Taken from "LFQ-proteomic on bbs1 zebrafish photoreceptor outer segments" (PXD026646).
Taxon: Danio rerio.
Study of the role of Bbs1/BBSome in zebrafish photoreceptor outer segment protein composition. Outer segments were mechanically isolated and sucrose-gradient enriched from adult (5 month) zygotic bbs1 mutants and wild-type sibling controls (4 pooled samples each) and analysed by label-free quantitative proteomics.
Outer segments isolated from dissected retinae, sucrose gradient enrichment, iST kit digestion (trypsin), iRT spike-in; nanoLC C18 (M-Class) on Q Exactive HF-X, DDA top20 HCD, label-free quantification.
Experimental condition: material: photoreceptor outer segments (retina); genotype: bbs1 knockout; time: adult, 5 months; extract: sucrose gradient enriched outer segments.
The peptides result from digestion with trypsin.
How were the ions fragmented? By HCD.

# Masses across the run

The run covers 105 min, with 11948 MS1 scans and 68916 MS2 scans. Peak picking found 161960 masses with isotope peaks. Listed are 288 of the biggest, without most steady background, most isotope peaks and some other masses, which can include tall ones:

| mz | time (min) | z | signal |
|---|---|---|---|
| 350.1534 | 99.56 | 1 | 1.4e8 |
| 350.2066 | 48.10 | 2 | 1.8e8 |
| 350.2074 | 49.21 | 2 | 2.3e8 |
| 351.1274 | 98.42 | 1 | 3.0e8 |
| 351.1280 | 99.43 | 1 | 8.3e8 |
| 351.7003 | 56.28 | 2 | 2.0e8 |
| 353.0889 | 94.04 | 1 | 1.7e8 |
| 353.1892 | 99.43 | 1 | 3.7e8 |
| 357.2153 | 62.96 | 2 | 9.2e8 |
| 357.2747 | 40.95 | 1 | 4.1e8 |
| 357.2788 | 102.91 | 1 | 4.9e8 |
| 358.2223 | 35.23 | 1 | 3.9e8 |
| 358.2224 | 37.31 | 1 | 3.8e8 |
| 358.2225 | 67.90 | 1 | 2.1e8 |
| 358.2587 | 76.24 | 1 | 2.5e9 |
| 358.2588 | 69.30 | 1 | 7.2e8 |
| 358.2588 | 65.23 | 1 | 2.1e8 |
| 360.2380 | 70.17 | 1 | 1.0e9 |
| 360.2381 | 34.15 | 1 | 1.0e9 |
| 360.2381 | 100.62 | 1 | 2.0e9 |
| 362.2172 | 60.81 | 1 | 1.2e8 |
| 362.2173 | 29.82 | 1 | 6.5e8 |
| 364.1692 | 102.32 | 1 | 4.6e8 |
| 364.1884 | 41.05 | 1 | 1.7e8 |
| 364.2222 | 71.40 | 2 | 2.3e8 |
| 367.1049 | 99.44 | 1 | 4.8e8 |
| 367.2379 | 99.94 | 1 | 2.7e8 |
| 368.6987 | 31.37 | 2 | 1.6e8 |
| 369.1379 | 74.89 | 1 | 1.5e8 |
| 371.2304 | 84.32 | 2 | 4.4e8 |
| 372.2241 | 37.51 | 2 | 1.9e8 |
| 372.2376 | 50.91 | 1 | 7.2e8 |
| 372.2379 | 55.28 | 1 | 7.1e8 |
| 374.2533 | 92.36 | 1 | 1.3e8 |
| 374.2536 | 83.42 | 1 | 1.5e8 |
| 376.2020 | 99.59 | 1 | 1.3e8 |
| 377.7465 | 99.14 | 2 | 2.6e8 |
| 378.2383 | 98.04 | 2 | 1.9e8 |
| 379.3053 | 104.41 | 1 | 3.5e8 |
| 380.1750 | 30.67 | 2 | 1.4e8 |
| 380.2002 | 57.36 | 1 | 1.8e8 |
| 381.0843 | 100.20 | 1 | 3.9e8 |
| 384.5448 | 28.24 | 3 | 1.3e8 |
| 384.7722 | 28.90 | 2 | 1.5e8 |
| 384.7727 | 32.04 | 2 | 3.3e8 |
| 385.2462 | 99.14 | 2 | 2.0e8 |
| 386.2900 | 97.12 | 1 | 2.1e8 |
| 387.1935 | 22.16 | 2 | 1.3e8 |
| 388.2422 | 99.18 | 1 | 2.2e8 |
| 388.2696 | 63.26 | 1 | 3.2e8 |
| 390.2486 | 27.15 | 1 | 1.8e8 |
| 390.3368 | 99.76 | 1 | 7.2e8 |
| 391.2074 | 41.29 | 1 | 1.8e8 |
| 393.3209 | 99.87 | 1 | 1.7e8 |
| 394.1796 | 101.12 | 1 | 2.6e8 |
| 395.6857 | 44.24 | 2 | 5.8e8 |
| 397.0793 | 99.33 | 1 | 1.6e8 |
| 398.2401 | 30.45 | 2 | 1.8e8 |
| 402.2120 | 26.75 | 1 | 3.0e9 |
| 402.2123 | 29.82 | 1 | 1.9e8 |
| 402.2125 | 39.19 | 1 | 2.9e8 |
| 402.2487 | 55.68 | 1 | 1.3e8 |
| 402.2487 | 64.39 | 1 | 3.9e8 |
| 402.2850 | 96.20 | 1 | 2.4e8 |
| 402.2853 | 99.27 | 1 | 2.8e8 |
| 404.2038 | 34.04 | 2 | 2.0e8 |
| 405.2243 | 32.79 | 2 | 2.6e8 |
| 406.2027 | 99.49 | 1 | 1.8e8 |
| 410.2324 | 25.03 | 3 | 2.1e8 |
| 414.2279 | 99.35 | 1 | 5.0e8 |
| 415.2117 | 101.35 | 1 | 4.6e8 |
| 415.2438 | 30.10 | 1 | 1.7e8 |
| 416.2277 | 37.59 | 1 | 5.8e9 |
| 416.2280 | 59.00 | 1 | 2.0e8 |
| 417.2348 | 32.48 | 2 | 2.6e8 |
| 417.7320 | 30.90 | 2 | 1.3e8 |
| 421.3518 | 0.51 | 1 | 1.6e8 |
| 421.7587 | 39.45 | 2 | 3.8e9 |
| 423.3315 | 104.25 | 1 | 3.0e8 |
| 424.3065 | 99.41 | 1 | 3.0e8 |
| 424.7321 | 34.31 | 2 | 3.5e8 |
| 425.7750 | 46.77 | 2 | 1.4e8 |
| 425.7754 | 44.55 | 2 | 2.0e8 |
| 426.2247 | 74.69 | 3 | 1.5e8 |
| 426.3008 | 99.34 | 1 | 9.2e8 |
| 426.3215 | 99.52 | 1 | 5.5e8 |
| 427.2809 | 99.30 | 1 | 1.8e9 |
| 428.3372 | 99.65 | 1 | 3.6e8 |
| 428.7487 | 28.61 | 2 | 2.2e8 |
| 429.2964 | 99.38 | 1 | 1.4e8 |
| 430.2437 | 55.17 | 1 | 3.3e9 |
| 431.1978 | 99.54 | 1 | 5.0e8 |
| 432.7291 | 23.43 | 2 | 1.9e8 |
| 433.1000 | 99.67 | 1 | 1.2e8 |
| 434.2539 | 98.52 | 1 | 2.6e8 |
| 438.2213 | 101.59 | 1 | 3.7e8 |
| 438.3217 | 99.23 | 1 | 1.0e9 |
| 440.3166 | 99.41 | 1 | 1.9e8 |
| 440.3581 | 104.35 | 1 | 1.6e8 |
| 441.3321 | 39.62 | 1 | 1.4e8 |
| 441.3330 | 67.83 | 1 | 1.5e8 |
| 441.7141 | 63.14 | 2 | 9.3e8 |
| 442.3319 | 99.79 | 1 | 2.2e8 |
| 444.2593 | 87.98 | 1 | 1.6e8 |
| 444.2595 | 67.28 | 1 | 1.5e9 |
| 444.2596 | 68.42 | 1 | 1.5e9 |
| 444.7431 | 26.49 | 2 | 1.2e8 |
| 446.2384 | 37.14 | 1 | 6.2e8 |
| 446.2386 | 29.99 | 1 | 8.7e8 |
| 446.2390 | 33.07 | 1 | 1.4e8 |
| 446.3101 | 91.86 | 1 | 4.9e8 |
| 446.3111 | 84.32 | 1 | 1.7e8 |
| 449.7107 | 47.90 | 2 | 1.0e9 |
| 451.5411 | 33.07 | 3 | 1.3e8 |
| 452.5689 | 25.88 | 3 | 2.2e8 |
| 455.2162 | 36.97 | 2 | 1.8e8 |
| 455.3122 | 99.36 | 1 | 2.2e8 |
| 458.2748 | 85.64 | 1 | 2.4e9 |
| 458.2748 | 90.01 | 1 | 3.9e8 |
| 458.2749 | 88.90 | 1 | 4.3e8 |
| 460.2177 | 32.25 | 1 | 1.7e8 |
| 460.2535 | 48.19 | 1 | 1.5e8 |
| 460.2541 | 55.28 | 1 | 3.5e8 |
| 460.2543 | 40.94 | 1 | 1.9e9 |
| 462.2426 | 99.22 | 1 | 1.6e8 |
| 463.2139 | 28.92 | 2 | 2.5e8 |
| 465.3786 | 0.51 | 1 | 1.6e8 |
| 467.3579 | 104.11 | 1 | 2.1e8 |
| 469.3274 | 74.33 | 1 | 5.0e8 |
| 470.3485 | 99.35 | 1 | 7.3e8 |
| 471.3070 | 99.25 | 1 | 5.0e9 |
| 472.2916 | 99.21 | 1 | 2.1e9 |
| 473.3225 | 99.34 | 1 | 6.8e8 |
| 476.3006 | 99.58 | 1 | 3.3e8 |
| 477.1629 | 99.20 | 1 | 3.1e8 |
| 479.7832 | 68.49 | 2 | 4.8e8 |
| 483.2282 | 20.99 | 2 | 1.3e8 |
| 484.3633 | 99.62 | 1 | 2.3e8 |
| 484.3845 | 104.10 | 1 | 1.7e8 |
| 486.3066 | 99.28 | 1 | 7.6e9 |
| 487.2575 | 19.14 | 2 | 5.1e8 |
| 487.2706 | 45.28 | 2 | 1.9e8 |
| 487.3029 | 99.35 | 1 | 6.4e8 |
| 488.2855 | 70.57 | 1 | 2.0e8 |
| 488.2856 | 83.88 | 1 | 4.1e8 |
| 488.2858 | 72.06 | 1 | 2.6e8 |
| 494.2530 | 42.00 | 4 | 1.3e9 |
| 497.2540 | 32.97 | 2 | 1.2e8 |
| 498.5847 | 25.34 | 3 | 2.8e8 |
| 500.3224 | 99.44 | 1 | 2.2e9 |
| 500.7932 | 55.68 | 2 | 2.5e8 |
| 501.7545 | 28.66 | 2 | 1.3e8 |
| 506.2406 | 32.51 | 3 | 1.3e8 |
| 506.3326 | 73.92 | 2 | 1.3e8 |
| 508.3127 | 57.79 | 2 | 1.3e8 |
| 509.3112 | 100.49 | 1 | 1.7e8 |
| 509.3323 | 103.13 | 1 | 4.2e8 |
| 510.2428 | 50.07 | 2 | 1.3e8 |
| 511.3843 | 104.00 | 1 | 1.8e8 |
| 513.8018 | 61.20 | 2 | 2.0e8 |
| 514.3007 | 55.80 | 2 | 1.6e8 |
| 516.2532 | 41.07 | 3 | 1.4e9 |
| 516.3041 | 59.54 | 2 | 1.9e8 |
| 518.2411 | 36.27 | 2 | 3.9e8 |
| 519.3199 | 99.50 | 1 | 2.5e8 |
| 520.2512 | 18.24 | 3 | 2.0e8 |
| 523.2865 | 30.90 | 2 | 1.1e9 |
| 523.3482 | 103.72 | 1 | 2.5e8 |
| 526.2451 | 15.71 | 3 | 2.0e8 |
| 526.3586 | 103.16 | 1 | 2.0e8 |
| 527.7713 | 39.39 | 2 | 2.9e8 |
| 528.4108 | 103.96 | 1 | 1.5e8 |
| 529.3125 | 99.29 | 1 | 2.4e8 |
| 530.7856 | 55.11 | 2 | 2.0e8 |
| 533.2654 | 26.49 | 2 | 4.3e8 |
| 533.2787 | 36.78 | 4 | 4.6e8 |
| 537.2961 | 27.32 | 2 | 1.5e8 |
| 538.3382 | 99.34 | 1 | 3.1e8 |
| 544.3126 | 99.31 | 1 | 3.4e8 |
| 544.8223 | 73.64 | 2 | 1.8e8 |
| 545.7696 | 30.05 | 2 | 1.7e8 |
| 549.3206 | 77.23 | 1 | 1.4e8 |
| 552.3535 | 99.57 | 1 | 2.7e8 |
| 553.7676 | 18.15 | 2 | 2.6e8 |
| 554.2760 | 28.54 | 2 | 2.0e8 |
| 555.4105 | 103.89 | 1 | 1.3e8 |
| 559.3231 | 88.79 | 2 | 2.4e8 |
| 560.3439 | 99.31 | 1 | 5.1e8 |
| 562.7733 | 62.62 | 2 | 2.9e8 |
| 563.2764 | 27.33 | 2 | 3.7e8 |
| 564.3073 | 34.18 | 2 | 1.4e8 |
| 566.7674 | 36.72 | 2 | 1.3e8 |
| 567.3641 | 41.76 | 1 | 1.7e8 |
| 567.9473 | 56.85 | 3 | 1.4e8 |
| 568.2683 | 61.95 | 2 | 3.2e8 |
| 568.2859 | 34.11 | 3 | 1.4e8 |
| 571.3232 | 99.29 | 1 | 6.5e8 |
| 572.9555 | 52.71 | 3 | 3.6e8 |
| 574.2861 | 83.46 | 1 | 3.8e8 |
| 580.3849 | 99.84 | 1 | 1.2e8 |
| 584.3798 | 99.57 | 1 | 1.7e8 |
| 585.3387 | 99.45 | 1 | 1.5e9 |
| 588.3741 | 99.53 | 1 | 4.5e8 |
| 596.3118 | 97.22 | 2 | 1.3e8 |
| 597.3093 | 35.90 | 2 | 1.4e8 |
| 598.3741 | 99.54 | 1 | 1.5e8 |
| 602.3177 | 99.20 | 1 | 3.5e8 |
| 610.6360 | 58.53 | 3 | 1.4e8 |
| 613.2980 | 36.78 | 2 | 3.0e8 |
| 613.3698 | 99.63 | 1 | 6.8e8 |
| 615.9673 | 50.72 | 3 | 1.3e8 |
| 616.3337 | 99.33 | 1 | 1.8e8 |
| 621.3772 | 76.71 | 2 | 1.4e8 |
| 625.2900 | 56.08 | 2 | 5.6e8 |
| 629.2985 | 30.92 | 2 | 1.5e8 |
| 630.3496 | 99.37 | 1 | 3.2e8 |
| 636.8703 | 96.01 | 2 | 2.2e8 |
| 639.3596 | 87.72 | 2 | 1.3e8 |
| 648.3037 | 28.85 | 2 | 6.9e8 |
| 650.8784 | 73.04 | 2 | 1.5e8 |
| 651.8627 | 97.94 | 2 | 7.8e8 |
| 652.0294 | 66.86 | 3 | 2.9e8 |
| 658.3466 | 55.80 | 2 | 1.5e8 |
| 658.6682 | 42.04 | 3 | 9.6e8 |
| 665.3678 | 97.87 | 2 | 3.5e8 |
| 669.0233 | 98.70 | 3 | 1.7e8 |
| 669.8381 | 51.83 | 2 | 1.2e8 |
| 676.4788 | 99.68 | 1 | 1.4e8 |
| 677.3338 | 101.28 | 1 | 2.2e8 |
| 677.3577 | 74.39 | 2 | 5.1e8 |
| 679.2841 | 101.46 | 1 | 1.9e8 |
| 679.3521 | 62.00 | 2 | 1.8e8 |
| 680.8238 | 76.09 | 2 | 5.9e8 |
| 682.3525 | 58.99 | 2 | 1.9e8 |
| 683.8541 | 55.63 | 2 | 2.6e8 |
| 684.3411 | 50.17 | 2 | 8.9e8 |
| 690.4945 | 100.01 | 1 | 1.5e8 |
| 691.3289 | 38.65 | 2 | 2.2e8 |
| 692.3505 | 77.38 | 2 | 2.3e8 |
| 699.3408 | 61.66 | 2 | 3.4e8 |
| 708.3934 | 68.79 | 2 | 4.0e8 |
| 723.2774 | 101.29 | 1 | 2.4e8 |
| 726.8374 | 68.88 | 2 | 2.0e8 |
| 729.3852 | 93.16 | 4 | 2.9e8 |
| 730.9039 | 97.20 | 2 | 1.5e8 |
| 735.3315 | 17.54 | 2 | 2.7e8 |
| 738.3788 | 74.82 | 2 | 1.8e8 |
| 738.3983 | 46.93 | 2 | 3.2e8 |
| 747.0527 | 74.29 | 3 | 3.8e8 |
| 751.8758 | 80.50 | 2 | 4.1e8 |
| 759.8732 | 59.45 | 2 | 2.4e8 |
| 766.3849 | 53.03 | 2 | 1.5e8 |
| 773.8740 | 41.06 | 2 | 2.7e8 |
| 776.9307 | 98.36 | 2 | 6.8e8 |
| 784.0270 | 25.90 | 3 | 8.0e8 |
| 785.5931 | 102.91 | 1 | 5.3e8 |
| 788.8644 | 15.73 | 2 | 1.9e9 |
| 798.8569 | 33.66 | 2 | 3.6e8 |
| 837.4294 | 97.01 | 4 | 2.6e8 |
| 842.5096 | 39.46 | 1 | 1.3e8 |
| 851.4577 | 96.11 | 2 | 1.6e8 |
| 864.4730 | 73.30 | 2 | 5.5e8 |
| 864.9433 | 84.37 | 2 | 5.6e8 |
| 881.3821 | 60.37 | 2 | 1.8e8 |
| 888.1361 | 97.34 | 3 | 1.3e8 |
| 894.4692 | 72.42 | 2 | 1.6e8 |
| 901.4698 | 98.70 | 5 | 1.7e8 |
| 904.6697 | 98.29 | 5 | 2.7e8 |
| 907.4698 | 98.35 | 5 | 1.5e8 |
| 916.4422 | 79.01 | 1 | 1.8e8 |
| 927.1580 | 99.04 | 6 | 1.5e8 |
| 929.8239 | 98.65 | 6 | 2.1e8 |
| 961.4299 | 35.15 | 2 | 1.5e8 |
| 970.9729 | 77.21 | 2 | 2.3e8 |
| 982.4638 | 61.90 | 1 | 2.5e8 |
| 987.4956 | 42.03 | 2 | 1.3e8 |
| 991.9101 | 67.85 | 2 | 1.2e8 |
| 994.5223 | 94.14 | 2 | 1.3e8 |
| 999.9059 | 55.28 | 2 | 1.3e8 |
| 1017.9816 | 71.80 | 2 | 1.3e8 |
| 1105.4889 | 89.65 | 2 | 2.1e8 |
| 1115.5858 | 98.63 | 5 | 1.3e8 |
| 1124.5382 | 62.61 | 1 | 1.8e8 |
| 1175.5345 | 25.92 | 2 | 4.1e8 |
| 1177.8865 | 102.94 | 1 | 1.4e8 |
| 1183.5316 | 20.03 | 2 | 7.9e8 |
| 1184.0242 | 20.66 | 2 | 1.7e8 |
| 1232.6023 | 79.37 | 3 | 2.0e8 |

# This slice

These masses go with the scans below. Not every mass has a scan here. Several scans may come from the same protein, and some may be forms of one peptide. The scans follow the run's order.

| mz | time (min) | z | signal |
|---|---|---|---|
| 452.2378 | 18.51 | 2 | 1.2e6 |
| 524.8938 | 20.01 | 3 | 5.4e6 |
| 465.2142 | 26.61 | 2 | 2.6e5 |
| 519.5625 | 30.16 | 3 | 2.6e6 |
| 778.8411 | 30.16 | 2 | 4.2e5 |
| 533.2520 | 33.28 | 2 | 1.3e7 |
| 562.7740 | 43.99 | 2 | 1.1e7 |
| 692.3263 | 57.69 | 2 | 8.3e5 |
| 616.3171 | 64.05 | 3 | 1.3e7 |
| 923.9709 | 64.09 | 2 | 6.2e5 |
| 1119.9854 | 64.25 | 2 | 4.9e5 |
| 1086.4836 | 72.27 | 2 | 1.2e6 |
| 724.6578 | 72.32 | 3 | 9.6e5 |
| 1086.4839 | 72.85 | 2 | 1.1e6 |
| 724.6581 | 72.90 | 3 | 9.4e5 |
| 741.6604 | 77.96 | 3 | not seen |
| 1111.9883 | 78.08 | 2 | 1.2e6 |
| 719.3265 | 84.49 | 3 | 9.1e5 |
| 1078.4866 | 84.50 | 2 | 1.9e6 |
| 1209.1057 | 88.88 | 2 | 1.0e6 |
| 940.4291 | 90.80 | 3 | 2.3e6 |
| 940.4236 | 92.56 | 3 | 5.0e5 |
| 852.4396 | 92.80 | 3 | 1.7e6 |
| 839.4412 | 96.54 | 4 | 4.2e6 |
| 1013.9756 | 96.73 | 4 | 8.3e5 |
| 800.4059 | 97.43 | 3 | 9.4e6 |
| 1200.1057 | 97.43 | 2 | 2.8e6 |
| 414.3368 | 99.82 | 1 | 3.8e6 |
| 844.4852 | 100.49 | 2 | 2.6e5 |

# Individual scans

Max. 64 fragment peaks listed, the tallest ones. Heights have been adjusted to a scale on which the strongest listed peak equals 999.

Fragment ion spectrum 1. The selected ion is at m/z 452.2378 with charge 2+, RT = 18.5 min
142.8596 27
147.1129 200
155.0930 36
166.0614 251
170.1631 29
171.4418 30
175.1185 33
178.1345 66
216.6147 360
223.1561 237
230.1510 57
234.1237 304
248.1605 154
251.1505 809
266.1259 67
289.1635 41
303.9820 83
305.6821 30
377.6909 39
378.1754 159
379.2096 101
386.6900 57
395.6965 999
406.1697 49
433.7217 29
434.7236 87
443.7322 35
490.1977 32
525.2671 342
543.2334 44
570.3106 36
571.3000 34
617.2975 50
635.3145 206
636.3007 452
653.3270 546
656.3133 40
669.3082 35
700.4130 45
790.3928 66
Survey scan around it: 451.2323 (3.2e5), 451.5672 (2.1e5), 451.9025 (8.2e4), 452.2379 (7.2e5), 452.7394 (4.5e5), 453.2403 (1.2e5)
Explained peaks: y1+ = 147.1129, a2+ = 223.1561, y2-H2O+ = 230.1510, y2+ = 248.1605, b2+ = 251.1505, HQ internal = 266.1259, b3+ = 379.2096, y7-H2O++ = 386.6900, y7++ = 395.6965, QGGY internal = 406.1697, y5+ = 525.2671, y6-H2O+ = 635.3145, y6-NH3+ = 636.3007, y6+ = 653.3270, b6+ = 656.3133, y7+ = 790.3928
Leading candidate: LHQGGYTK
Match probability: 99%
Other possibilities: none found

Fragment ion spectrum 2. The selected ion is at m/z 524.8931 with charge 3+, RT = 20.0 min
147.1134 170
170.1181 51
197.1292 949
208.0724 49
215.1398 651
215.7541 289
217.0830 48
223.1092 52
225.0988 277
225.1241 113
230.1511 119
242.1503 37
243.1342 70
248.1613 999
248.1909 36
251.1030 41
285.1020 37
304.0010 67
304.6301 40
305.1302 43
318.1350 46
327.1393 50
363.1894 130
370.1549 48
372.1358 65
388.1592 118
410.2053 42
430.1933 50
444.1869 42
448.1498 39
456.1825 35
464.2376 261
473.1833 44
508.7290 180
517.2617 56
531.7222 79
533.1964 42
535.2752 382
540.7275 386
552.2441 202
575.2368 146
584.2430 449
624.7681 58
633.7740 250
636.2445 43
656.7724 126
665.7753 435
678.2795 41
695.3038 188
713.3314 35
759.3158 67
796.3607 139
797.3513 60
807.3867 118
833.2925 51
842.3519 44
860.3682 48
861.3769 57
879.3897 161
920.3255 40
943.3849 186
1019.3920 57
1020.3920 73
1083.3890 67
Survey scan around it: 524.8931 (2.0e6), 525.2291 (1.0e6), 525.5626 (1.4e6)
Explained peaks: y1+ = 147.1134, a2+ = 215.1398, TD internal = 217.0830, YS-CO internal = 223.1092, SH internal = 225.0988, b2-H2O+ = 225.1241, y2-H2O+ = 230.1511, b2+ = 243.1342, y2+ = 248.1613, YS internal = 251.1030, HM[Oxidation] internal = 285.1020, y3+ = 363.1894, SHM[Oxidation] internal = 372.1358, y11+++ = 444.1869, C[Carbamidomethyl]ATD internal = 448.1498, y4+ = 464.2376, SHM[Oxidation]T internal = 473.1833, y9-CH4SO++ = 508.7290, y5-H2O+ = 517.2617, y9-H2O++ = 531.7222, y5+ = 535.2752, y9++ = 540.7275, y10-CH4SO++ = 552.2441, y10-H2O++ = 575.2368, y10++ = 584.2430, y11-CH4SO++ = 633.7740, y11-H2O++ = 656.7724, y11++ = 665.7753, y6-NH3+ = 678.2795, y6+ = 695.3038, b6-CH4SO+ = 713.3314, b6-H2O+ = 759.3158, y7+ = 796.3607, b7-H2O+ = 860.3682, y8-CH4SO+ = 879.3897, y8+ = 943.3849, b8-H2O+ = 1020.3920
Leading candidate: EIYSHM[Oxidation]TC[Carbamidomethyl]ATDTK
Match probability: 99%
Other possibilities: none found

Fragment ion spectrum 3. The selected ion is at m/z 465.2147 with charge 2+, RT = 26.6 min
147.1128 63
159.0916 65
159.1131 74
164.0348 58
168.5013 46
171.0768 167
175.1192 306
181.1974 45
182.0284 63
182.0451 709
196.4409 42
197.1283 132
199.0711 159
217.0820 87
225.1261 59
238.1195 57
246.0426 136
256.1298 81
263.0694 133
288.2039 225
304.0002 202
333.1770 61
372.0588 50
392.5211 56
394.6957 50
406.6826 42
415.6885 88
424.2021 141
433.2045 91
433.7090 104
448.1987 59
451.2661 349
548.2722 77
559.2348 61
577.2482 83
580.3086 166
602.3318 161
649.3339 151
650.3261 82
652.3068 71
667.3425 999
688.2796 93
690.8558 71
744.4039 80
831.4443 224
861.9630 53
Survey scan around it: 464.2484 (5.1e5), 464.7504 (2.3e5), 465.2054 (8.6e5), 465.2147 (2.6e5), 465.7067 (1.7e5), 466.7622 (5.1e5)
Explained peaks: y1+ = 147.1128, a2+ = 197.1283, b2+ = 225.1261, y3+ = 333.1770, y4+ = 448.1987, y5-H2O+ = 559.2348, y5+ = 577.2482, y6-NH3+ = 688.2796
Leading candidate: [Gln->pyro-Glu]-QLQEDADK
Match probability: 90%
Other possibilities: none found

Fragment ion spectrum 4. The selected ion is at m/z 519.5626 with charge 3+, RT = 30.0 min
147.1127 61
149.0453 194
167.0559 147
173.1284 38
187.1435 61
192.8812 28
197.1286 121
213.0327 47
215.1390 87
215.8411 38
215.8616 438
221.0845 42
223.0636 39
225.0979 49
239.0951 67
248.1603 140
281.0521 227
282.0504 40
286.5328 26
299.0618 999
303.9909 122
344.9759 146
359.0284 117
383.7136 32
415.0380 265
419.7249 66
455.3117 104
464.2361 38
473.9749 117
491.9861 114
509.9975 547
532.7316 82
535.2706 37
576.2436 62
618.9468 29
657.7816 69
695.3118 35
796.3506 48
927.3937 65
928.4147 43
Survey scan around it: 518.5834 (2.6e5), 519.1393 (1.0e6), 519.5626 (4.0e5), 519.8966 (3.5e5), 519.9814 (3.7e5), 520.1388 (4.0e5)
Relative to scan 2, this peptide measures about 15.99 Da lighter. Shared peaks include that scan's y1+, y2+, y4+, y5+, y6+ and y7+. Shifted by that mass, divided by the ion's charge: scan 2's y8+ to 927.3937, y9++ to 532.7316, y10++ to 576.2436, y11++ to 657.7816.
Explained peaks: y1+ = 147.1127, a2+ = 215.1390, y2+ = 248.1603, y4+ = 464.2361, y9++ = 532.7316, y5+ = 535.2706, y10++ = 576.2436, y11++ = 657.7816, y6+ = 695.3118, y7+ = 796.3506, y8+ = 927.3937
Leading candidate: EIYSHMTC[Carbamidomethyl]ATDTK
Match probability: 90%
Other possibilities: none found

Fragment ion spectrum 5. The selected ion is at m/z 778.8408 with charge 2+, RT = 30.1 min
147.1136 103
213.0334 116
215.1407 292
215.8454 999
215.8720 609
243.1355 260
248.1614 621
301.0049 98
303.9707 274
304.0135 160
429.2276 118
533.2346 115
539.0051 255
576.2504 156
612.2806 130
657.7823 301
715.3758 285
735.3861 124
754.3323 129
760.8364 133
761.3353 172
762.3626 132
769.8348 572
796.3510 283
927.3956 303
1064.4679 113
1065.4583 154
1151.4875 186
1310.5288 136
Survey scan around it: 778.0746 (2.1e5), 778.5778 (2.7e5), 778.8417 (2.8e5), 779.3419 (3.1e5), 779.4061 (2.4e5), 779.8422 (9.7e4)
The same neutral mass as scan 4, at another charge and at about the same time. Shared peaks include scan 4's y1+, y2+, y7+, y8+, y10++ and y11++.
Explained peaks: y1+ = 147.1136, a2+ = 215.1407, b2+ = 243.1355, y2+ = 248.1614, y10++ = 576.2504, b5-H2O+ = 612.2806, y11++ = 657.7823, b6+ = 761.3353, p-H2O++ = 769.8348, y7+ = 796.3510, y8+ = 927.3956, y9+ = 1064.4679, y10+ = 1151.4875
Leading candidate: EIYSHMTC[Carbamidomethyl]ATDTK
Match probability: 99%
Other possibilities: none found

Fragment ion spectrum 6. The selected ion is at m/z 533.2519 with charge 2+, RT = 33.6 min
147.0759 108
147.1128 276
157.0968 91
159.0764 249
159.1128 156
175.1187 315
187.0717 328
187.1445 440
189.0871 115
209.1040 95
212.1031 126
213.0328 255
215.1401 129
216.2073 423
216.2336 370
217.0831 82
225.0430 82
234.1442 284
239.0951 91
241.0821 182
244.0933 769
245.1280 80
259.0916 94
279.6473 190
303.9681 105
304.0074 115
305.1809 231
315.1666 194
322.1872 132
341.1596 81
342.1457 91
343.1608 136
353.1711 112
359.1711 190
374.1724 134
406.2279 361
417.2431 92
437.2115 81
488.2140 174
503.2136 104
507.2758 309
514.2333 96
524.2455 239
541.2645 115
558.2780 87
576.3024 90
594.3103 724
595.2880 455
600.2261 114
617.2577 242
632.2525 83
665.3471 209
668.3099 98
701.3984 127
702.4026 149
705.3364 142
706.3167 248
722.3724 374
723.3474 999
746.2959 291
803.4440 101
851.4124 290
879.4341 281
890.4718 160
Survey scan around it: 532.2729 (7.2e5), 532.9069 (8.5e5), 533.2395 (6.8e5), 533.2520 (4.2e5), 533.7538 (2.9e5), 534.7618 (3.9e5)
Explained peaks: a2+ = 159.0764, y1+ = 175.1187, b2+ = 187.0717, b3+ = 244.0933, a4+ = 315.1666, b4+ = 343.1608, y6-H2O++ = 353.1711, y3+ = 437.2115, y4+ = 524.2455, y5+ = 595.2880, y6-H2O+ = 705.3364, y6-NH3+ = 706.3167, y6+ = 723.3474, y8+ = 879.4341
Leading candidate: DAGVQASFDR
Match probability: 99%
Other possibilities: none found
Likely also present: NPFEEEEGASTTASK/3 at m/z 532.91, with y1+ = 147.1128, b2+ = 212.1031, y2+ = 234.1442, y3+ = 305.1809, b3+ = 359.1711, y4+ = 406.2279, b4+ = 488.2140, y5+ = 507.2758, y6+ = 594.3103, b5+ = 617.2577, y7+ = 665.3471, y8+ = 722.3724, b6+ = 746.2959, y9+ = 851.4124

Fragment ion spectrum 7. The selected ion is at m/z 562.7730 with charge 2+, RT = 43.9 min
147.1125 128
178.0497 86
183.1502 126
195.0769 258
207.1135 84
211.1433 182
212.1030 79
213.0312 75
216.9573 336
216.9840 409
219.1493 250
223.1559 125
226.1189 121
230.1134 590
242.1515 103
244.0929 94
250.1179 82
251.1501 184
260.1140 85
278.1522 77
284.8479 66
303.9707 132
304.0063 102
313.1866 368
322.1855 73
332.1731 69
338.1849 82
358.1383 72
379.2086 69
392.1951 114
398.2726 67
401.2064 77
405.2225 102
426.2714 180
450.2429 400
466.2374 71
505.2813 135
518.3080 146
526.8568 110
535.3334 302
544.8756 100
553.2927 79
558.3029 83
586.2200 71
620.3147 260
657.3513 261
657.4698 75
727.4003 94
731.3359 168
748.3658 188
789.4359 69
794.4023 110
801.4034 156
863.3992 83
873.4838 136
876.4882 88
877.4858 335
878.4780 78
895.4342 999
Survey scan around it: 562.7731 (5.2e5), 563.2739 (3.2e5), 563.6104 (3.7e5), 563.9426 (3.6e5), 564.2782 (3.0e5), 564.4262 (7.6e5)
Explained peaks: y1+ = 147.1125, b2-H2O+ = 212.1030, b2+ = 230.1134, y2+ = 278.1522, y3+ = 392.1951, y4+ = 505.2813, y5+ = 620.3147, y6-NH3+ = 731.3359, y6+ = 748.3658, y7+ = 895.4342
Leading candidate: TQFQDLNMK
Match probability: 99%
Other possibilities: none found

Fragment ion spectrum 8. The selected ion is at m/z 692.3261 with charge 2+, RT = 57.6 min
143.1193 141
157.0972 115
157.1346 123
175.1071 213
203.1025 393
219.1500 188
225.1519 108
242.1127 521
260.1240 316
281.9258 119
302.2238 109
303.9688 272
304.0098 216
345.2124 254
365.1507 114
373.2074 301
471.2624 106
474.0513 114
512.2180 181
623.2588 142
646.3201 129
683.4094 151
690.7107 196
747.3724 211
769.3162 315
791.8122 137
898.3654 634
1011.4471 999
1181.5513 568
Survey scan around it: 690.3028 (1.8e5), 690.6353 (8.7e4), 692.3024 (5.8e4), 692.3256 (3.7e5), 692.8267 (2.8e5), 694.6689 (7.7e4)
Explained peaks: no assignments
Leading candidate: none found

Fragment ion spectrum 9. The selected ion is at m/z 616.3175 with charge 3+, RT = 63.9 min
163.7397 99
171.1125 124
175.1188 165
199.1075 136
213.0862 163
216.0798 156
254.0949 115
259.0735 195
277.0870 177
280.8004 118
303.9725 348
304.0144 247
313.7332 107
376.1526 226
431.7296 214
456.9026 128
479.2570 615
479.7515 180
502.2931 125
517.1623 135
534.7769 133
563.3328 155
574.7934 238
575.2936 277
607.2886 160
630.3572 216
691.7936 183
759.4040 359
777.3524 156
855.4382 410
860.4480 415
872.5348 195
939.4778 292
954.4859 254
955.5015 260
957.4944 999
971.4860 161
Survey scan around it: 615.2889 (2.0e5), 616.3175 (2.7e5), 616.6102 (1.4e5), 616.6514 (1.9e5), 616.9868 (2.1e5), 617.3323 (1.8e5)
Explained peaks: y1+ = 175.1188, PDY internal = 376.1526, y8++ = 479.2570, y4+ = 502.2931, y5+ = 630.3572, y6+ = 759.4040, b6+ = 777.3524, y7+ = 860.4480, y8-H2O+ = 939.4778, y8+ = 957.4944
Leading candidate: IC[Carbamidomethyl]KPDYLPTEQDVLR
Match probability: 99%
Other possibilities: none found

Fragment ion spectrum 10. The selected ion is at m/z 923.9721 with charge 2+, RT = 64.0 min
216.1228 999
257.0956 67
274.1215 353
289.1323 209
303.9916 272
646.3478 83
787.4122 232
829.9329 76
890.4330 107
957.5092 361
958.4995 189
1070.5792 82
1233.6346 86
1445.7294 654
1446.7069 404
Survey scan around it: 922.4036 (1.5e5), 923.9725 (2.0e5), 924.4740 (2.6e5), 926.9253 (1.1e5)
Explained peaks: b2+ = 274.1215, C[Carbamidomethyl]K internal = 289.1323, y13++ = 787.4122, b7+ = 890.4330, y8+ = 957.5092, y9+ = 1070.5792, y10+ = 1233.6346, y12+ = 1445.7294
Leading candidate: IC[Carbamidomethyl]KPDYLPTEQDVLR
Match probability: 90%
Other possibilities: none found

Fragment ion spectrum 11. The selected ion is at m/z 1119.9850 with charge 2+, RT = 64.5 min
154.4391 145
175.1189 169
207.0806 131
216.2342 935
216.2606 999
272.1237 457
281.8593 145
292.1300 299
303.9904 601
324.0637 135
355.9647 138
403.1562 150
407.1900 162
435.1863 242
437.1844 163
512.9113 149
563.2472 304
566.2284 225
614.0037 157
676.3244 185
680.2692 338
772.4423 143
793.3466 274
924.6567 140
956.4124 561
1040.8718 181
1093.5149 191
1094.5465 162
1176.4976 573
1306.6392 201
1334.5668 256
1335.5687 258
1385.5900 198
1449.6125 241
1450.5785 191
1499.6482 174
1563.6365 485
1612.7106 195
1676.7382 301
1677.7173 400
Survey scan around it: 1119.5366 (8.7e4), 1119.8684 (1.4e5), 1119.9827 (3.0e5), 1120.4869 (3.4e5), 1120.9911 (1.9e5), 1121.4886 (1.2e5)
Explained peaks: y1+ = 175.1189, b3+ = 272.1237, YQ internal = 292.1300, a4+ = 407.1900, b4+ = 435.1863, y3+ = 437.1844, b5+ = 563.2472, y4+ = 566.2284, b6+ = 676.3244, y5+ = 680.2692, y6+ = 793.3466, y7+ = 956.4124, y9+ = 1176.4976, y11+ = 1334.5668, y11+ isotope = 1335.5687, y12-CH4SO+ = 1385.5900, y12+ = 1449.6125, y13-CH4SO+ = 1499.6482, y13+ = 1563.6365, y14+ = 1676.7382
Leading candidate: AAEYQLNDSAGYYLNEM[Oxidation]DR
Match probability: 99%
Other possibilities: none found

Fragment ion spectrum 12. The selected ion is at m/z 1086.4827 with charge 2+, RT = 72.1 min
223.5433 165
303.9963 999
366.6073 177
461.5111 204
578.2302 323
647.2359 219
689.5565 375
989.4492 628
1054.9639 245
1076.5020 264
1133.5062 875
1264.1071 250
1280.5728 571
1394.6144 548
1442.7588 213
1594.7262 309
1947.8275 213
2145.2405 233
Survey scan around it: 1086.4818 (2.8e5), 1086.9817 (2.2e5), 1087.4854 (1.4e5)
Explained peaks: b5+ = 578.2302, y9+ = 989.4492, y11+ = 1133.5062, b12+ = 1280.5728, y13+ = 1394.6144, y15+ = 1594.7262
Leading candidate: GMEM[Oxidation]LSINFGSPSAQEDSQK
Match probability: 60%
Other possibilities: GM[Oxidation]EMLSINFGSPSAQEDSQK - 25%

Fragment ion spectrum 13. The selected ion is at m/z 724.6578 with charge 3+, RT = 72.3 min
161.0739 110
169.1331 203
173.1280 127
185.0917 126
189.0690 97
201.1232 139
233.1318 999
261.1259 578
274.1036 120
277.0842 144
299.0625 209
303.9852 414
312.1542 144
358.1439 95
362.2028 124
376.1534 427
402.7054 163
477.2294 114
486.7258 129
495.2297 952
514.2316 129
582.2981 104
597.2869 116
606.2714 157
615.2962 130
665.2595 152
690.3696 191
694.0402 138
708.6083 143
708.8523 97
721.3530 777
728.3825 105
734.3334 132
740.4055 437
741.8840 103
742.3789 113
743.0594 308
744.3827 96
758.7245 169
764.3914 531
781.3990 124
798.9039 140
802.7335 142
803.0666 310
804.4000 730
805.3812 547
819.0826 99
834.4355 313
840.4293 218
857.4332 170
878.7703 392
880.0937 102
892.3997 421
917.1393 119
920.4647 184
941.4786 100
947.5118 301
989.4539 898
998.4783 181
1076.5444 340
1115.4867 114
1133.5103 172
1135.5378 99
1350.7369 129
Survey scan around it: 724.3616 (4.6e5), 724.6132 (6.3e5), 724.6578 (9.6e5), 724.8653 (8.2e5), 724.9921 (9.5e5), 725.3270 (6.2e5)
Explained peaks: a2+ = 161.0739, b2+ = 189.0690, y3+ = 362.2028, y4+ = 477.2294, y9++ = 495.2297, b5-CH4SO+ = 514.2316, y5+ = 606.2714, b6+ = 665.2595, y6+ = 734.3334, b8+ = 892.3997, y9+ = 989.4539, y11-H2O+ = 1115.4867, y11+ = 1133.5103
Leading candidate: GMEM[Oxidation]LSINFGSPSAQEDSQK
Match probability: 90%
Other possibilities: GM[Oxidation]EMLSINFGSPSAQEDSQK - 10%

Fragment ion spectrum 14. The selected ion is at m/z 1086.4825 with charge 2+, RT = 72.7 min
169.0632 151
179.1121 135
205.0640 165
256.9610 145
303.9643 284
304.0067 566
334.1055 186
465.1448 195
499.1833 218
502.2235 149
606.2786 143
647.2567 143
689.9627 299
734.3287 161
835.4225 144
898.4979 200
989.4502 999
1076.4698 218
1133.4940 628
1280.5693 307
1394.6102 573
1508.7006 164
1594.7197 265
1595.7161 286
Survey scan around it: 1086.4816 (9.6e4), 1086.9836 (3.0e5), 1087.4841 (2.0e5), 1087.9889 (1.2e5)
The same neutral mass as scan 13, at another charge and at about the same time. A modification may sit on another residue here, which would move the fragments between the two sites. The peaks in common include scan 13's y5+, y6+, y9+ and y11+.
Explained peaks: b2+ = 205.0640, b3+ = 334.1055, b4+ = 465.1448, y5+ = 606.2786, b6-H2O+ = 647.2567, y6+ = 734.3287, y9+ = 989.4502, y10+ = 1076.4698, y11+ = 1133.4940, b12+ = 1280.5693, y13+ = 1394.6102, y15+ = 1594.7197, y15+ isotope = 1595.7161
Leading candidate: GM[Oxidation]EMLSINFGSPSAQEDSQK
Match probability: 98%
Other possibilities: none found

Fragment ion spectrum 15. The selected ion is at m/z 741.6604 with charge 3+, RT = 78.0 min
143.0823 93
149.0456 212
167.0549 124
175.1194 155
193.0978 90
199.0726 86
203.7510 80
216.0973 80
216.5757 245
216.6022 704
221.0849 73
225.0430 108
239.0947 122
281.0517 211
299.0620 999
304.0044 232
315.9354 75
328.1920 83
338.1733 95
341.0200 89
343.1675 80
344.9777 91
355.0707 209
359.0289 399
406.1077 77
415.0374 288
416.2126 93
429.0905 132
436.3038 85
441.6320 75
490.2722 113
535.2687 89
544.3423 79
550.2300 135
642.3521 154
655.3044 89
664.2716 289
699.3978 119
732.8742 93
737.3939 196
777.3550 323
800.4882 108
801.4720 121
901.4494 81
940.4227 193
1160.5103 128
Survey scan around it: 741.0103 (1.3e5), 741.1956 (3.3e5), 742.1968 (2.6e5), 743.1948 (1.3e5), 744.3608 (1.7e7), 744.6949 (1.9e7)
Compared with scan 11, the neutral mass is about 16.00 Da lighter. Shared peaks include that scan's y1+. Shifted by that mass: that scan's y4+ to 550.2300, y5+ to 664.2716, y6+ to 777.3550, y7+ to 940.4227, y9+ to 1160.5103.
Explained peaks: b2+ = 143.0823, y1+ = 175.1194, y4+ = 550.2300, y5+ = 664.2716, y6+ = 777.3550, y7+ = 940.4227, y9+ = 1160.5103
Leading candidate: AAEYQLNDSAGYYLNEMDR
Match probability: 90%
Other possibilities: none found

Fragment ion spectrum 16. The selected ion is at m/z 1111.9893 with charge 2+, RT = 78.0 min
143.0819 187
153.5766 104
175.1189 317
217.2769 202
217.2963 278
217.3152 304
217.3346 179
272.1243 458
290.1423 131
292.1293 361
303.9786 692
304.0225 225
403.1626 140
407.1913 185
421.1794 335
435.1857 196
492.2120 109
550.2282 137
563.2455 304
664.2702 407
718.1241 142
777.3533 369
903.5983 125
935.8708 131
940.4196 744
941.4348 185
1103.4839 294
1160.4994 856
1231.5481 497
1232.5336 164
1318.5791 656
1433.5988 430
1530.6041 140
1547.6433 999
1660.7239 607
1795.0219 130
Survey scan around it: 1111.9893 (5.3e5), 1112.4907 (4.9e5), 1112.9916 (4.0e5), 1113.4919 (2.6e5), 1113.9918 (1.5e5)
Same neutral mass as scan 15, at another charge and at about the same time. The peaks in common include that scan's b2+, y1+, y4+, y5+, y6+, y7+ and y9+.
Explained peaks: b2+ = 143.0819, y1+ = 175.1189, b3+ = 272.1243, y2+ = 290.1423, YQ internal = 292.1293, a4+ = 407.1913, b4+ = 435.1857, AEYQ internal = 492.2120, y4+ = 550.2282, b5+ = 563.2455, y5+ = 664.2702, y6+ = 777.3533, y7+ = 940.4196, y8+ = 1103.4839, y9+ = 1160.4994, y10+ = 1231.5481, y11+ = 1318.5791, y12+ = 1433.5988, y13-NH3+ = 1530.6041, y13+ = 1547.6433, y14+ = 1660.7239
Leading candidate: AAEYQLNDSAGYYLNEMDR
Match probability: 99%
Other possibilities: none found

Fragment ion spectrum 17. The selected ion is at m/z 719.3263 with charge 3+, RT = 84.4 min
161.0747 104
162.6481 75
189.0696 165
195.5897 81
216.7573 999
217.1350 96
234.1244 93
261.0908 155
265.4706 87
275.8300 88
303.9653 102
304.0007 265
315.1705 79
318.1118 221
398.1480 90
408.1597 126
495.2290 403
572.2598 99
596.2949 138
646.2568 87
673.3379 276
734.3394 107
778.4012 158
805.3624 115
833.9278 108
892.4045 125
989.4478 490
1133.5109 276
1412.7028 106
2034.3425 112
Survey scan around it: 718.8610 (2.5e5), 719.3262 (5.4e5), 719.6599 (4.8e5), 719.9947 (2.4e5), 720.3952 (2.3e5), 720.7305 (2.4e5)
Relative to scan 14, this peptide measures about 15.99 Da lighter. Shared peaks include scan 14's y6+, y9+ and y11+. Moved by the same mass: that scan's b2+ to 189.0696, b3+ to 318.1118.
Explained peaks: a2+ = 161.0747, b2+ = 189.0696, b3+ = 318.1118, y9++ = 495.2290, y6+ = 734.3394, y7+ = 805.3624, y8+ = 892.4045, y9+ = 989.4478, y11+ = 1133.5109
Leading candidate: GMEMLSINFGSPSAQEDSQK
Match probability: 90%
Other possibilities: none found

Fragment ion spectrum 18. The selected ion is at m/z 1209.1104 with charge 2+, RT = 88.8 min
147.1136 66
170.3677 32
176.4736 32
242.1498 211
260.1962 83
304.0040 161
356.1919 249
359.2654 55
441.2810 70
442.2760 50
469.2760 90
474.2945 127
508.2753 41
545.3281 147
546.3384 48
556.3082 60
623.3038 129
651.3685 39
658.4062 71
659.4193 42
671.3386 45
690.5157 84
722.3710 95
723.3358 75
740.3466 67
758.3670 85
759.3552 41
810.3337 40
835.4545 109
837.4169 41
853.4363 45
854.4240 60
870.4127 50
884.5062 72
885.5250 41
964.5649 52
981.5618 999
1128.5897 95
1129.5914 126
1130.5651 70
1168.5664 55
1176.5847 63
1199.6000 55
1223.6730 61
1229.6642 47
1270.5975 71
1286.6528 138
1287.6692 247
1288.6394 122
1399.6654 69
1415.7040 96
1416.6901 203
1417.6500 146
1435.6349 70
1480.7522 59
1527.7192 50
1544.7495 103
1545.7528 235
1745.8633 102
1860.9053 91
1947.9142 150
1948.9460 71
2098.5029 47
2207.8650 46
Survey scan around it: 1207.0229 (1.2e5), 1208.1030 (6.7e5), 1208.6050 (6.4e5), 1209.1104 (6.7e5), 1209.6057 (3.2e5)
Explained peaks: y1+ = 147.1136, b2+ = 242.1498, y2+ = 260.1962, b3+ = 356.1919, y3+ = 359.2654, a4+ = 441.2810, b4+ = 469.2760, y4+ = 474.2945, PPELA internal = 508.2753, y5+ = 545.3281, b5+ = 556.3082, PPELAD internal = 623.3038, y6+ = 658.4062, b6+ = 671.3386, b7+ = 758.3670, b8-H2O+ = 853.4363, b8-NH3+ = 854.4240, y8+ = 884.5062, y9+ = 981.5618, y10+ = 1128.5897, y10+ isotope = 1129.5914, y12+ = 1286.6528, y13+ = 1415.7040, y14-CH4SO+ = 1480.7522, y14-NH3+ = 1527.7192, y14+ = 1544.7495, y14+ isotope = 1545.7528
Leading candidate: LQNLSDSIEEGTM[Oxidation]PPELADVIK isolated at M+2
Match probability: 99%
Other possibilities: none found

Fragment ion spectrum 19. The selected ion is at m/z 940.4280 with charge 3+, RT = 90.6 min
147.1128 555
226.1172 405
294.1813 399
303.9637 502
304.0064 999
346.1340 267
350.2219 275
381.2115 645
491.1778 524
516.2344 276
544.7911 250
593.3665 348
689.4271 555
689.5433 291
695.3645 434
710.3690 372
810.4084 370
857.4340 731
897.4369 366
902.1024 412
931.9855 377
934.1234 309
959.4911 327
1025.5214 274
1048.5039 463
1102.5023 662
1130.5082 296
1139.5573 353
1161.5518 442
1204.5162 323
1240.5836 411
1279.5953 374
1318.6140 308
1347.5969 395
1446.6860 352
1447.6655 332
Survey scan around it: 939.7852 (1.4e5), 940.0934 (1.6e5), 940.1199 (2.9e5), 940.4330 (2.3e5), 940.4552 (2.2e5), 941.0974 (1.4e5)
Explained peaks: y1+ = 147.1128, b3+ = 350.2219, PDYD internal = 491.1778, y6+ = 695.3645, b6+ = 710.3690, y7+ = 810.4084, b7+ = 857.4340, y9+ = 1102.5023, b11+ = 1347.5969
Leading candidate: VHLSIC[Carbamidomethyl]FPDYDGPNTYEDASNYIK isolated at M+1
Match probability: 90%
Other possibilities: none found

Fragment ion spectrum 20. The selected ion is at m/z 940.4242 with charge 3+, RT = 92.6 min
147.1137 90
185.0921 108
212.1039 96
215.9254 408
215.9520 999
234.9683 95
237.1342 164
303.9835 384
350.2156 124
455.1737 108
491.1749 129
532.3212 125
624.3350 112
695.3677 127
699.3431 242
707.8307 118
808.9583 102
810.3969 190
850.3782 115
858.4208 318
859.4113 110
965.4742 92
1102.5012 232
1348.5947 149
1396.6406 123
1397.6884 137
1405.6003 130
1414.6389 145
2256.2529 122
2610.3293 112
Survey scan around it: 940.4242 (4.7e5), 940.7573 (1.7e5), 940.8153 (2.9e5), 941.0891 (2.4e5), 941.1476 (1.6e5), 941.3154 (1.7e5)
Explained peaks: y1+ = 147.1137, b2+ = 237.1342, b3+ = 350.2156, PDYD internal = 491.1749, b5-H2O+ = 532.3212, y5+ = 624.3350, y6+ = 695.3677, y12++ = 707.8307, y7+ = 810.3969, b15-NH3++ = 850.3782, y9+ = 1102.5012, y12-H2O+ = 1396.6406, y12+ = 1414.6389
Leading candidate: VHLSIC[Carbamidomethyl]FPDYDGPNTYEDASNYIK isolated at M+1
Match probability: 85%
Other possibilities: VHLSIC[Carbamidomethyl]FPDYDGPN[Deamidated]TYEDASNYIK - 5%

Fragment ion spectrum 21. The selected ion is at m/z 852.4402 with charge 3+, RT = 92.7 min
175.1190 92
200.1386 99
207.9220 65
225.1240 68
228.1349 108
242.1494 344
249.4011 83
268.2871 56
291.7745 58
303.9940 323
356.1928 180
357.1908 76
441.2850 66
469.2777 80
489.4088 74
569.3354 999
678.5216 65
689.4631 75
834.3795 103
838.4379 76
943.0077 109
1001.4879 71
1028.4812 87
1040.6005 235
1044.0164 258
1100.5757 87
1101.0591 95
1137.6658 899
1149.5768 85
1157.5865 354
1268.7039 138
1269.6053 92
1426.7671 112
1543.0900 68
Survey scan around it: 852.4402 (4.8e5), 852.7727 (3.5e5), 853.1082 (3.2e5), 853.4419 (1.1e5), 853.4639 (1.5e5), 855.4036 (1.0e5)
Explained peaks: y1+ = 175.1190, y3-NH3++ = 200.1386, b2-NH3+ = 225.1240, NL internal = 228.1349, b2+ = 242.1494, b3+ = 356.1928, a4+ = 441.2850, b4+ = 469.2777, y10++ = 569.3354, y9+ = 1040.6005, y19++ = 1044.0164, y20++ = 1100.5757, y10+ = 1137.6658, y21++ = 1157.5865, y11+ = 1268.7039, b12-H2O+ = 1269.6053, y13+ = 1426.7671
Leading candidate: LQNLSDSIEEGTMPPELADVIKR
Match probability: 90%
Other possibilities: none found

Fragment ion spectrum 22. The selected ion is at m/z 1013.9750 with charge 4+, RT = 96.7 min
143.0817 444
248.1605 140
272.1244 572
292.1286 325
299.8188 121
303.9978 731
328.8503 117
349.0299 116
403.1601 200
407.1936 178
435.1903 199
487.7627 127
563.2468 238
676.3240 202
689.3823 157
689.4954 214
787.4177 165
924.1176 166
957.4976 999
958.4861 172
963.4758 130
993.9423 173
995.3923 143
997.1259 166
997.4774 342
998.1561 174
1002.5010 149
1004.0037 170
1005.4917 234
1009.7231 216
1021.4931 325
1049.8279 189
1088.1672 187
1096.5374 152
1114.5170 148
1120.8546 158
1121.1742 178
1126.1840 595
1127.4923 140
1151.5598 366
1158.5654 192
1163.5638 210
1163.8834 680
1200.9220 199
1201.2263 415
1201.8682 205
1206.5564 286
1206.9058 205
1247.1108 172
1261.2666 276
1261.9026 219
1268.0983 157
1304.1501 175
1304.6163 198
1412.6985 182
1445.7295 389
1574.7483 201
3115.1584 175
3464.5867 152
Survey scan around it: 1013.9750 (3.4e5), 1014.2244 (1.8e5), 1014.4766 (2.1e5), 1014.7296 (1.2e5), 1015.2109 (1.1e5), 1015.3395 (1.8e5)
Explained peaks: b2+ = 143.0817, b3+ = 272.1244, AGY internal = 292.1286, a4+ = 407.1936, b4+ = 435.1903, b5+ = 563.2468, b6+ = 676.3240, y13++ = 787.4177, y8+ = 957.4976, y24+++ = 997.1259, y26+++ = 1049.8279, y27+++ = 1088.1672, y28+++ = 1126.1840, y29+++ = 1163.8834, y30+++ = 1206.5564, y20++ = 1247.1108, y12+ = 1445.7295
Leading candidate: AAEYQLNDSAGYYLN[Deamidated]EMDRIC[Carbamidomethyl]KPDYLPTEQDVLR isolated at M+1
Match probability: 70%
Other possibilities: AAEYQLN[Deamidated]DSAGYYLNEMDRIC[Carbamidomethyl]KPDYLPTEQDVLR isolated at M+1 - 15%

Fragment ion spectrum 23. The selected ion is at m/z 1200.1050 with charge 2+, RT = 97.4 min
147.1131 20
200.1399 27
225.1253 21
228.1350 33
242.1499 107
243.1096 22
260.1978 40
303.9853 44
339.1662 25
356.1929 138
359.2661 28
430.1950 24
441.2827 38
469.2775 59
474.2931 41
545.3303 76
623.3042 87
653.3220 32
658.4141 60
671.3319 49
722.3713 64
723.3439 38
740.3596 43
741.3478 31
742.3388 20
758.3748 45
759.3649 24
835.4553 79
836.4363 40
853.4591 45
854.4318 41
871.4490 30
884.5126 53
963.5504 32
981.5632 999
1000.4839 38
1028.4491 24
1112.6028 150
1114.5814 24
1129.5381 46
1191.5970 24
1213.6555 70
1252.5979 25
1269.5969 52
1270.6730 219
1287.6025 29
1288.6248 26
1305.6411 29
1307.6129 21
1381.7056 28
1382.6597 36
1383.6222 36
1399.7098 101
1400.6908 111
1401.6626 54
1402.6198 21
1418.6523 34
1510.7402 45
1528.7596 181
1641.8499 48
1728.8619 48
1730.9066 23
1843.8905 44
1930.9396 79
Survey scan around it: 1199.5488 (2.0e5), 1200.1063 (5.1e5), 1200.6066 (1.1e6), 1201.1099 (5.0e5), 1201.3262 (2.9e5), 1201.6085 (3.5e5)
Compared with scan 21, the neutral mass is about 156.10 Da lighter. The peaks in common include that scan's b2+, b3+ and b4+. Moved by the same mass: that scan's y9+ to 884.5126 (y8+ here), y10+ to 981.5632 (y9+ here), y11+ to 1112.6028 (y10+ here), y13+ to 1270.6730 (y12+ here).
Explained peaks: y1+ = 147.1131, NL-CO internal = 200.1399, b2-NH3+ = 225.1253, NL internal = 228.1350, b2+ = 242.1499, QN internal = 243.1096, y2+ = 260.1978, b3-NH3+ = 339.1662, b3+ = 356.1929, y3+ = 359.2661, NLSD internal = 430.1950, a4+ = 441.2827, b4+ = 469.2775, y4+ = 474.2931, y5+ = 545.3303, PPELAD internal = 623.3042, b6-H2O+ = 653.3220, y6+ = 658.4141, b6+ = 671.3319, b7-H2O+ = 740.3596, b7-NH3+ = 741.3478, b7+ = 758.3748, b8-NH3+ = 854.4318, b8+ = 871.4490, y8+ = 884.5126, y9-H2O+ = 963.5504, y9+ = 981.5632, b9+ = 1000.4839, y10+ = 1112.6028, b10+ = 1129.5381, p-NH3++ = 1191.5970, y11+ = 1213.6555, b12-H2O+ = 1269.5969, y12+ = 1270.6730, b12+ = 1287.6025, y13-H2O+ = 1381.7056, y13+ = 1399.7098, b13+ = 1418.6523, y14-H2O+ = 1510.7402, y14+ = 1528.7596, y15+ = 1641.8499, y16+ = 1728.8619, y17+ = 1843.8905, y18+ = 1930.9396
Leading candidate: LQNLSDSIEEGTMPPELADVIK
Match probability: 99%
Other possibilities: none found

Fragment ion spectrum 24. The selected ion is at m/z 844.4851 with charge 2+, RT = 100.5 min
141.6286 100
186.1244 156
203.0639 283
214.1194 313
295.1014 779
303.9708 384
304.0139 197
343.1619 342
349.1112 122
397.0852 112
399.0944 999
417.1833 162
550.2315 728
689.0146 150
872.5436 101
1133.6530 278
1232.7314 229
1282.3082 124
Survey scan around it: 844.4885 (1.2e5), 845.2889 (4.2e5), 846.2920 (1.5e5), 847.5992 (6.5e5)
Explained peaks: a2+ = 186.1244, b2+ = 214.1194, b3+ = 343.1619, y8+ = 872.5436, y10+ = 1133.6530, y11+ = 1232.7314
Leading candidate: NVEIVFNAVTDIIIK
Match probability: 90%
Other possibilities: none found

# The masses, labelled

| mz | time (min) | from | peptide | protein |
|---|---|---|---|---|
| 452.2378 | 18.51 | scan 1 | LHQGGYTK | gnat2 |
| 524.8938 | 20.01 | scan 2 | EIYSHM[Oxidation]TC[Carbamidomethyl]ATDTK | gnat2 |
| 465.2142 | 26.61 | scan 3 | [Gln->pyro-Glu]-QLQEDADK | gnat2 |
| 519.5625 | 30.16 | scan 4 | EIYSHMTC[Carbamidomethyl]ATDTK | gnat2 |
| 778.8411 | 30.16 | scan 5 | EIYSHMTC[Carbamidomethyl]ATDTK | gnat2 |
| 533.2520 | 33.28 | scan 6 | DAGVQASFDR | gnat2 |
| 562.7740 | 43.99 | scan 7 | TQFQDLNMK | gnat2 |
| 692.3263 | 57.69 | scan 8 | unlabelled | - |
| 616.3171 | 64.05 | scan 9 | IC[Carbamidomethyl]KPDYLPTEQDVLR | gnat2 |
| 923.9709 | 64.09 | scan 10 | IC[Carbamidomethyl]KPDYLPTEQDVLR | gnat2 |
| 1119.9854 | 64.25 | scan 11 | AAEYQLNDSAGYYLNEM[Oxidation]DR | gnat2 |
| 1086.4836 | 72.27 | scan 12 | GMEM[Oxidation]LSINFGSPSAQEDSQK (site uncertain) | gnat2 |
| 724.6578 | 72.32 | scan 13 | GMEM[Oxidation]LSINFGSPSAQEDSQK (site uncertain) | gnat2 |
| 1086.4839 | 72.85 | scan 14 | GM[Oxidation]EMLSINFGSPSAQEDSQK | gnat2 |
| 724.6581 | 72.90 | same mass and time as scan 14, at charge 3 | GM[Oxidation]EMLSINFGSPSAQEDSQK | gnat2 |
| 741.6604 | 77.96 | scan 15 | AAEYQLNDSAGYYLNEMDR | gnat2 |
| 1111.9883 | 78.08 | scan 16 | AAEYQLNDSAGYYLNEMDR | gnat2 |
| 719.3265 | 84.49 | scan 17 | GMEMLSINFGSPSAQEDSQK | gnat2 |
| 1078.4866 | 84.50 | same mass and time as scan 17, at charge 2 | GMEMLSINFGSPSAQEDSQK | gnat2 |
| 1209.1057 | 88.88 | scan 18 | LQNLSDSIEEGTM[Oxidation]PPELADVIK isolated at M+2 | gnat2 |
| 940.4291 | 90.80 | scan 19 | VHLSIC[Carbamidomethyl]FPDYDGPNTYEDASNYIK isolated at M+1 | gnat2 |
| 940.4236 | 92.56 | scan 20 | VHLSIC[Carbamidomethyl]FPDYDGPNTYEDASNYIK isolated at M+1 | gnat2 |
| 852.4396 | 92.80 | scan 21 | LQNLSDSIEEGTMPPELADVIKR | gnat2 |
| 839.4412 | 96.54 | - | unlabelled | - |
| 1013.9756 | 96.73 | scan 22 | AAEYQLNDSAGYYLN[Deamidated]EMDRIC[Carbamidomethyl]KPDYLPTEQDVLR isolated at M+1 (uncertain) | gnat2 |
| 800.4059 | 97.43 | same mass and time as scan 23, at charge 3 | LQNLSDSIEEGTMPPELADVIK | gnat2 |
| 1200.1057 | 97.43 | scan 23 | LQNLSDSIEEGTMPPELADVIK | gnat2 |
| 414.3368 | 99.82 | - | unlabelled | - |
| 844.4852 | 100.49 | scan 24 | NVEIVFNAVTDIIIK | gnat2 |

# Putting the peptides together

- Scans 1, 2, 3, 4, 5, 6, 7, 9, 10, 11, 12, 13, 14, 15, 16, 17, 18, 19, 20, 21, 22, 23 and 24: 13 peptides of Guanine nucleotide-binding protein G(T) subunit alpha-2 isoform X1 (gnat2, A0AC58G638). These scans cover residues 22-29, 56-63, 87-129, 133-176, 281-313 and 318-345 of its 354 residues.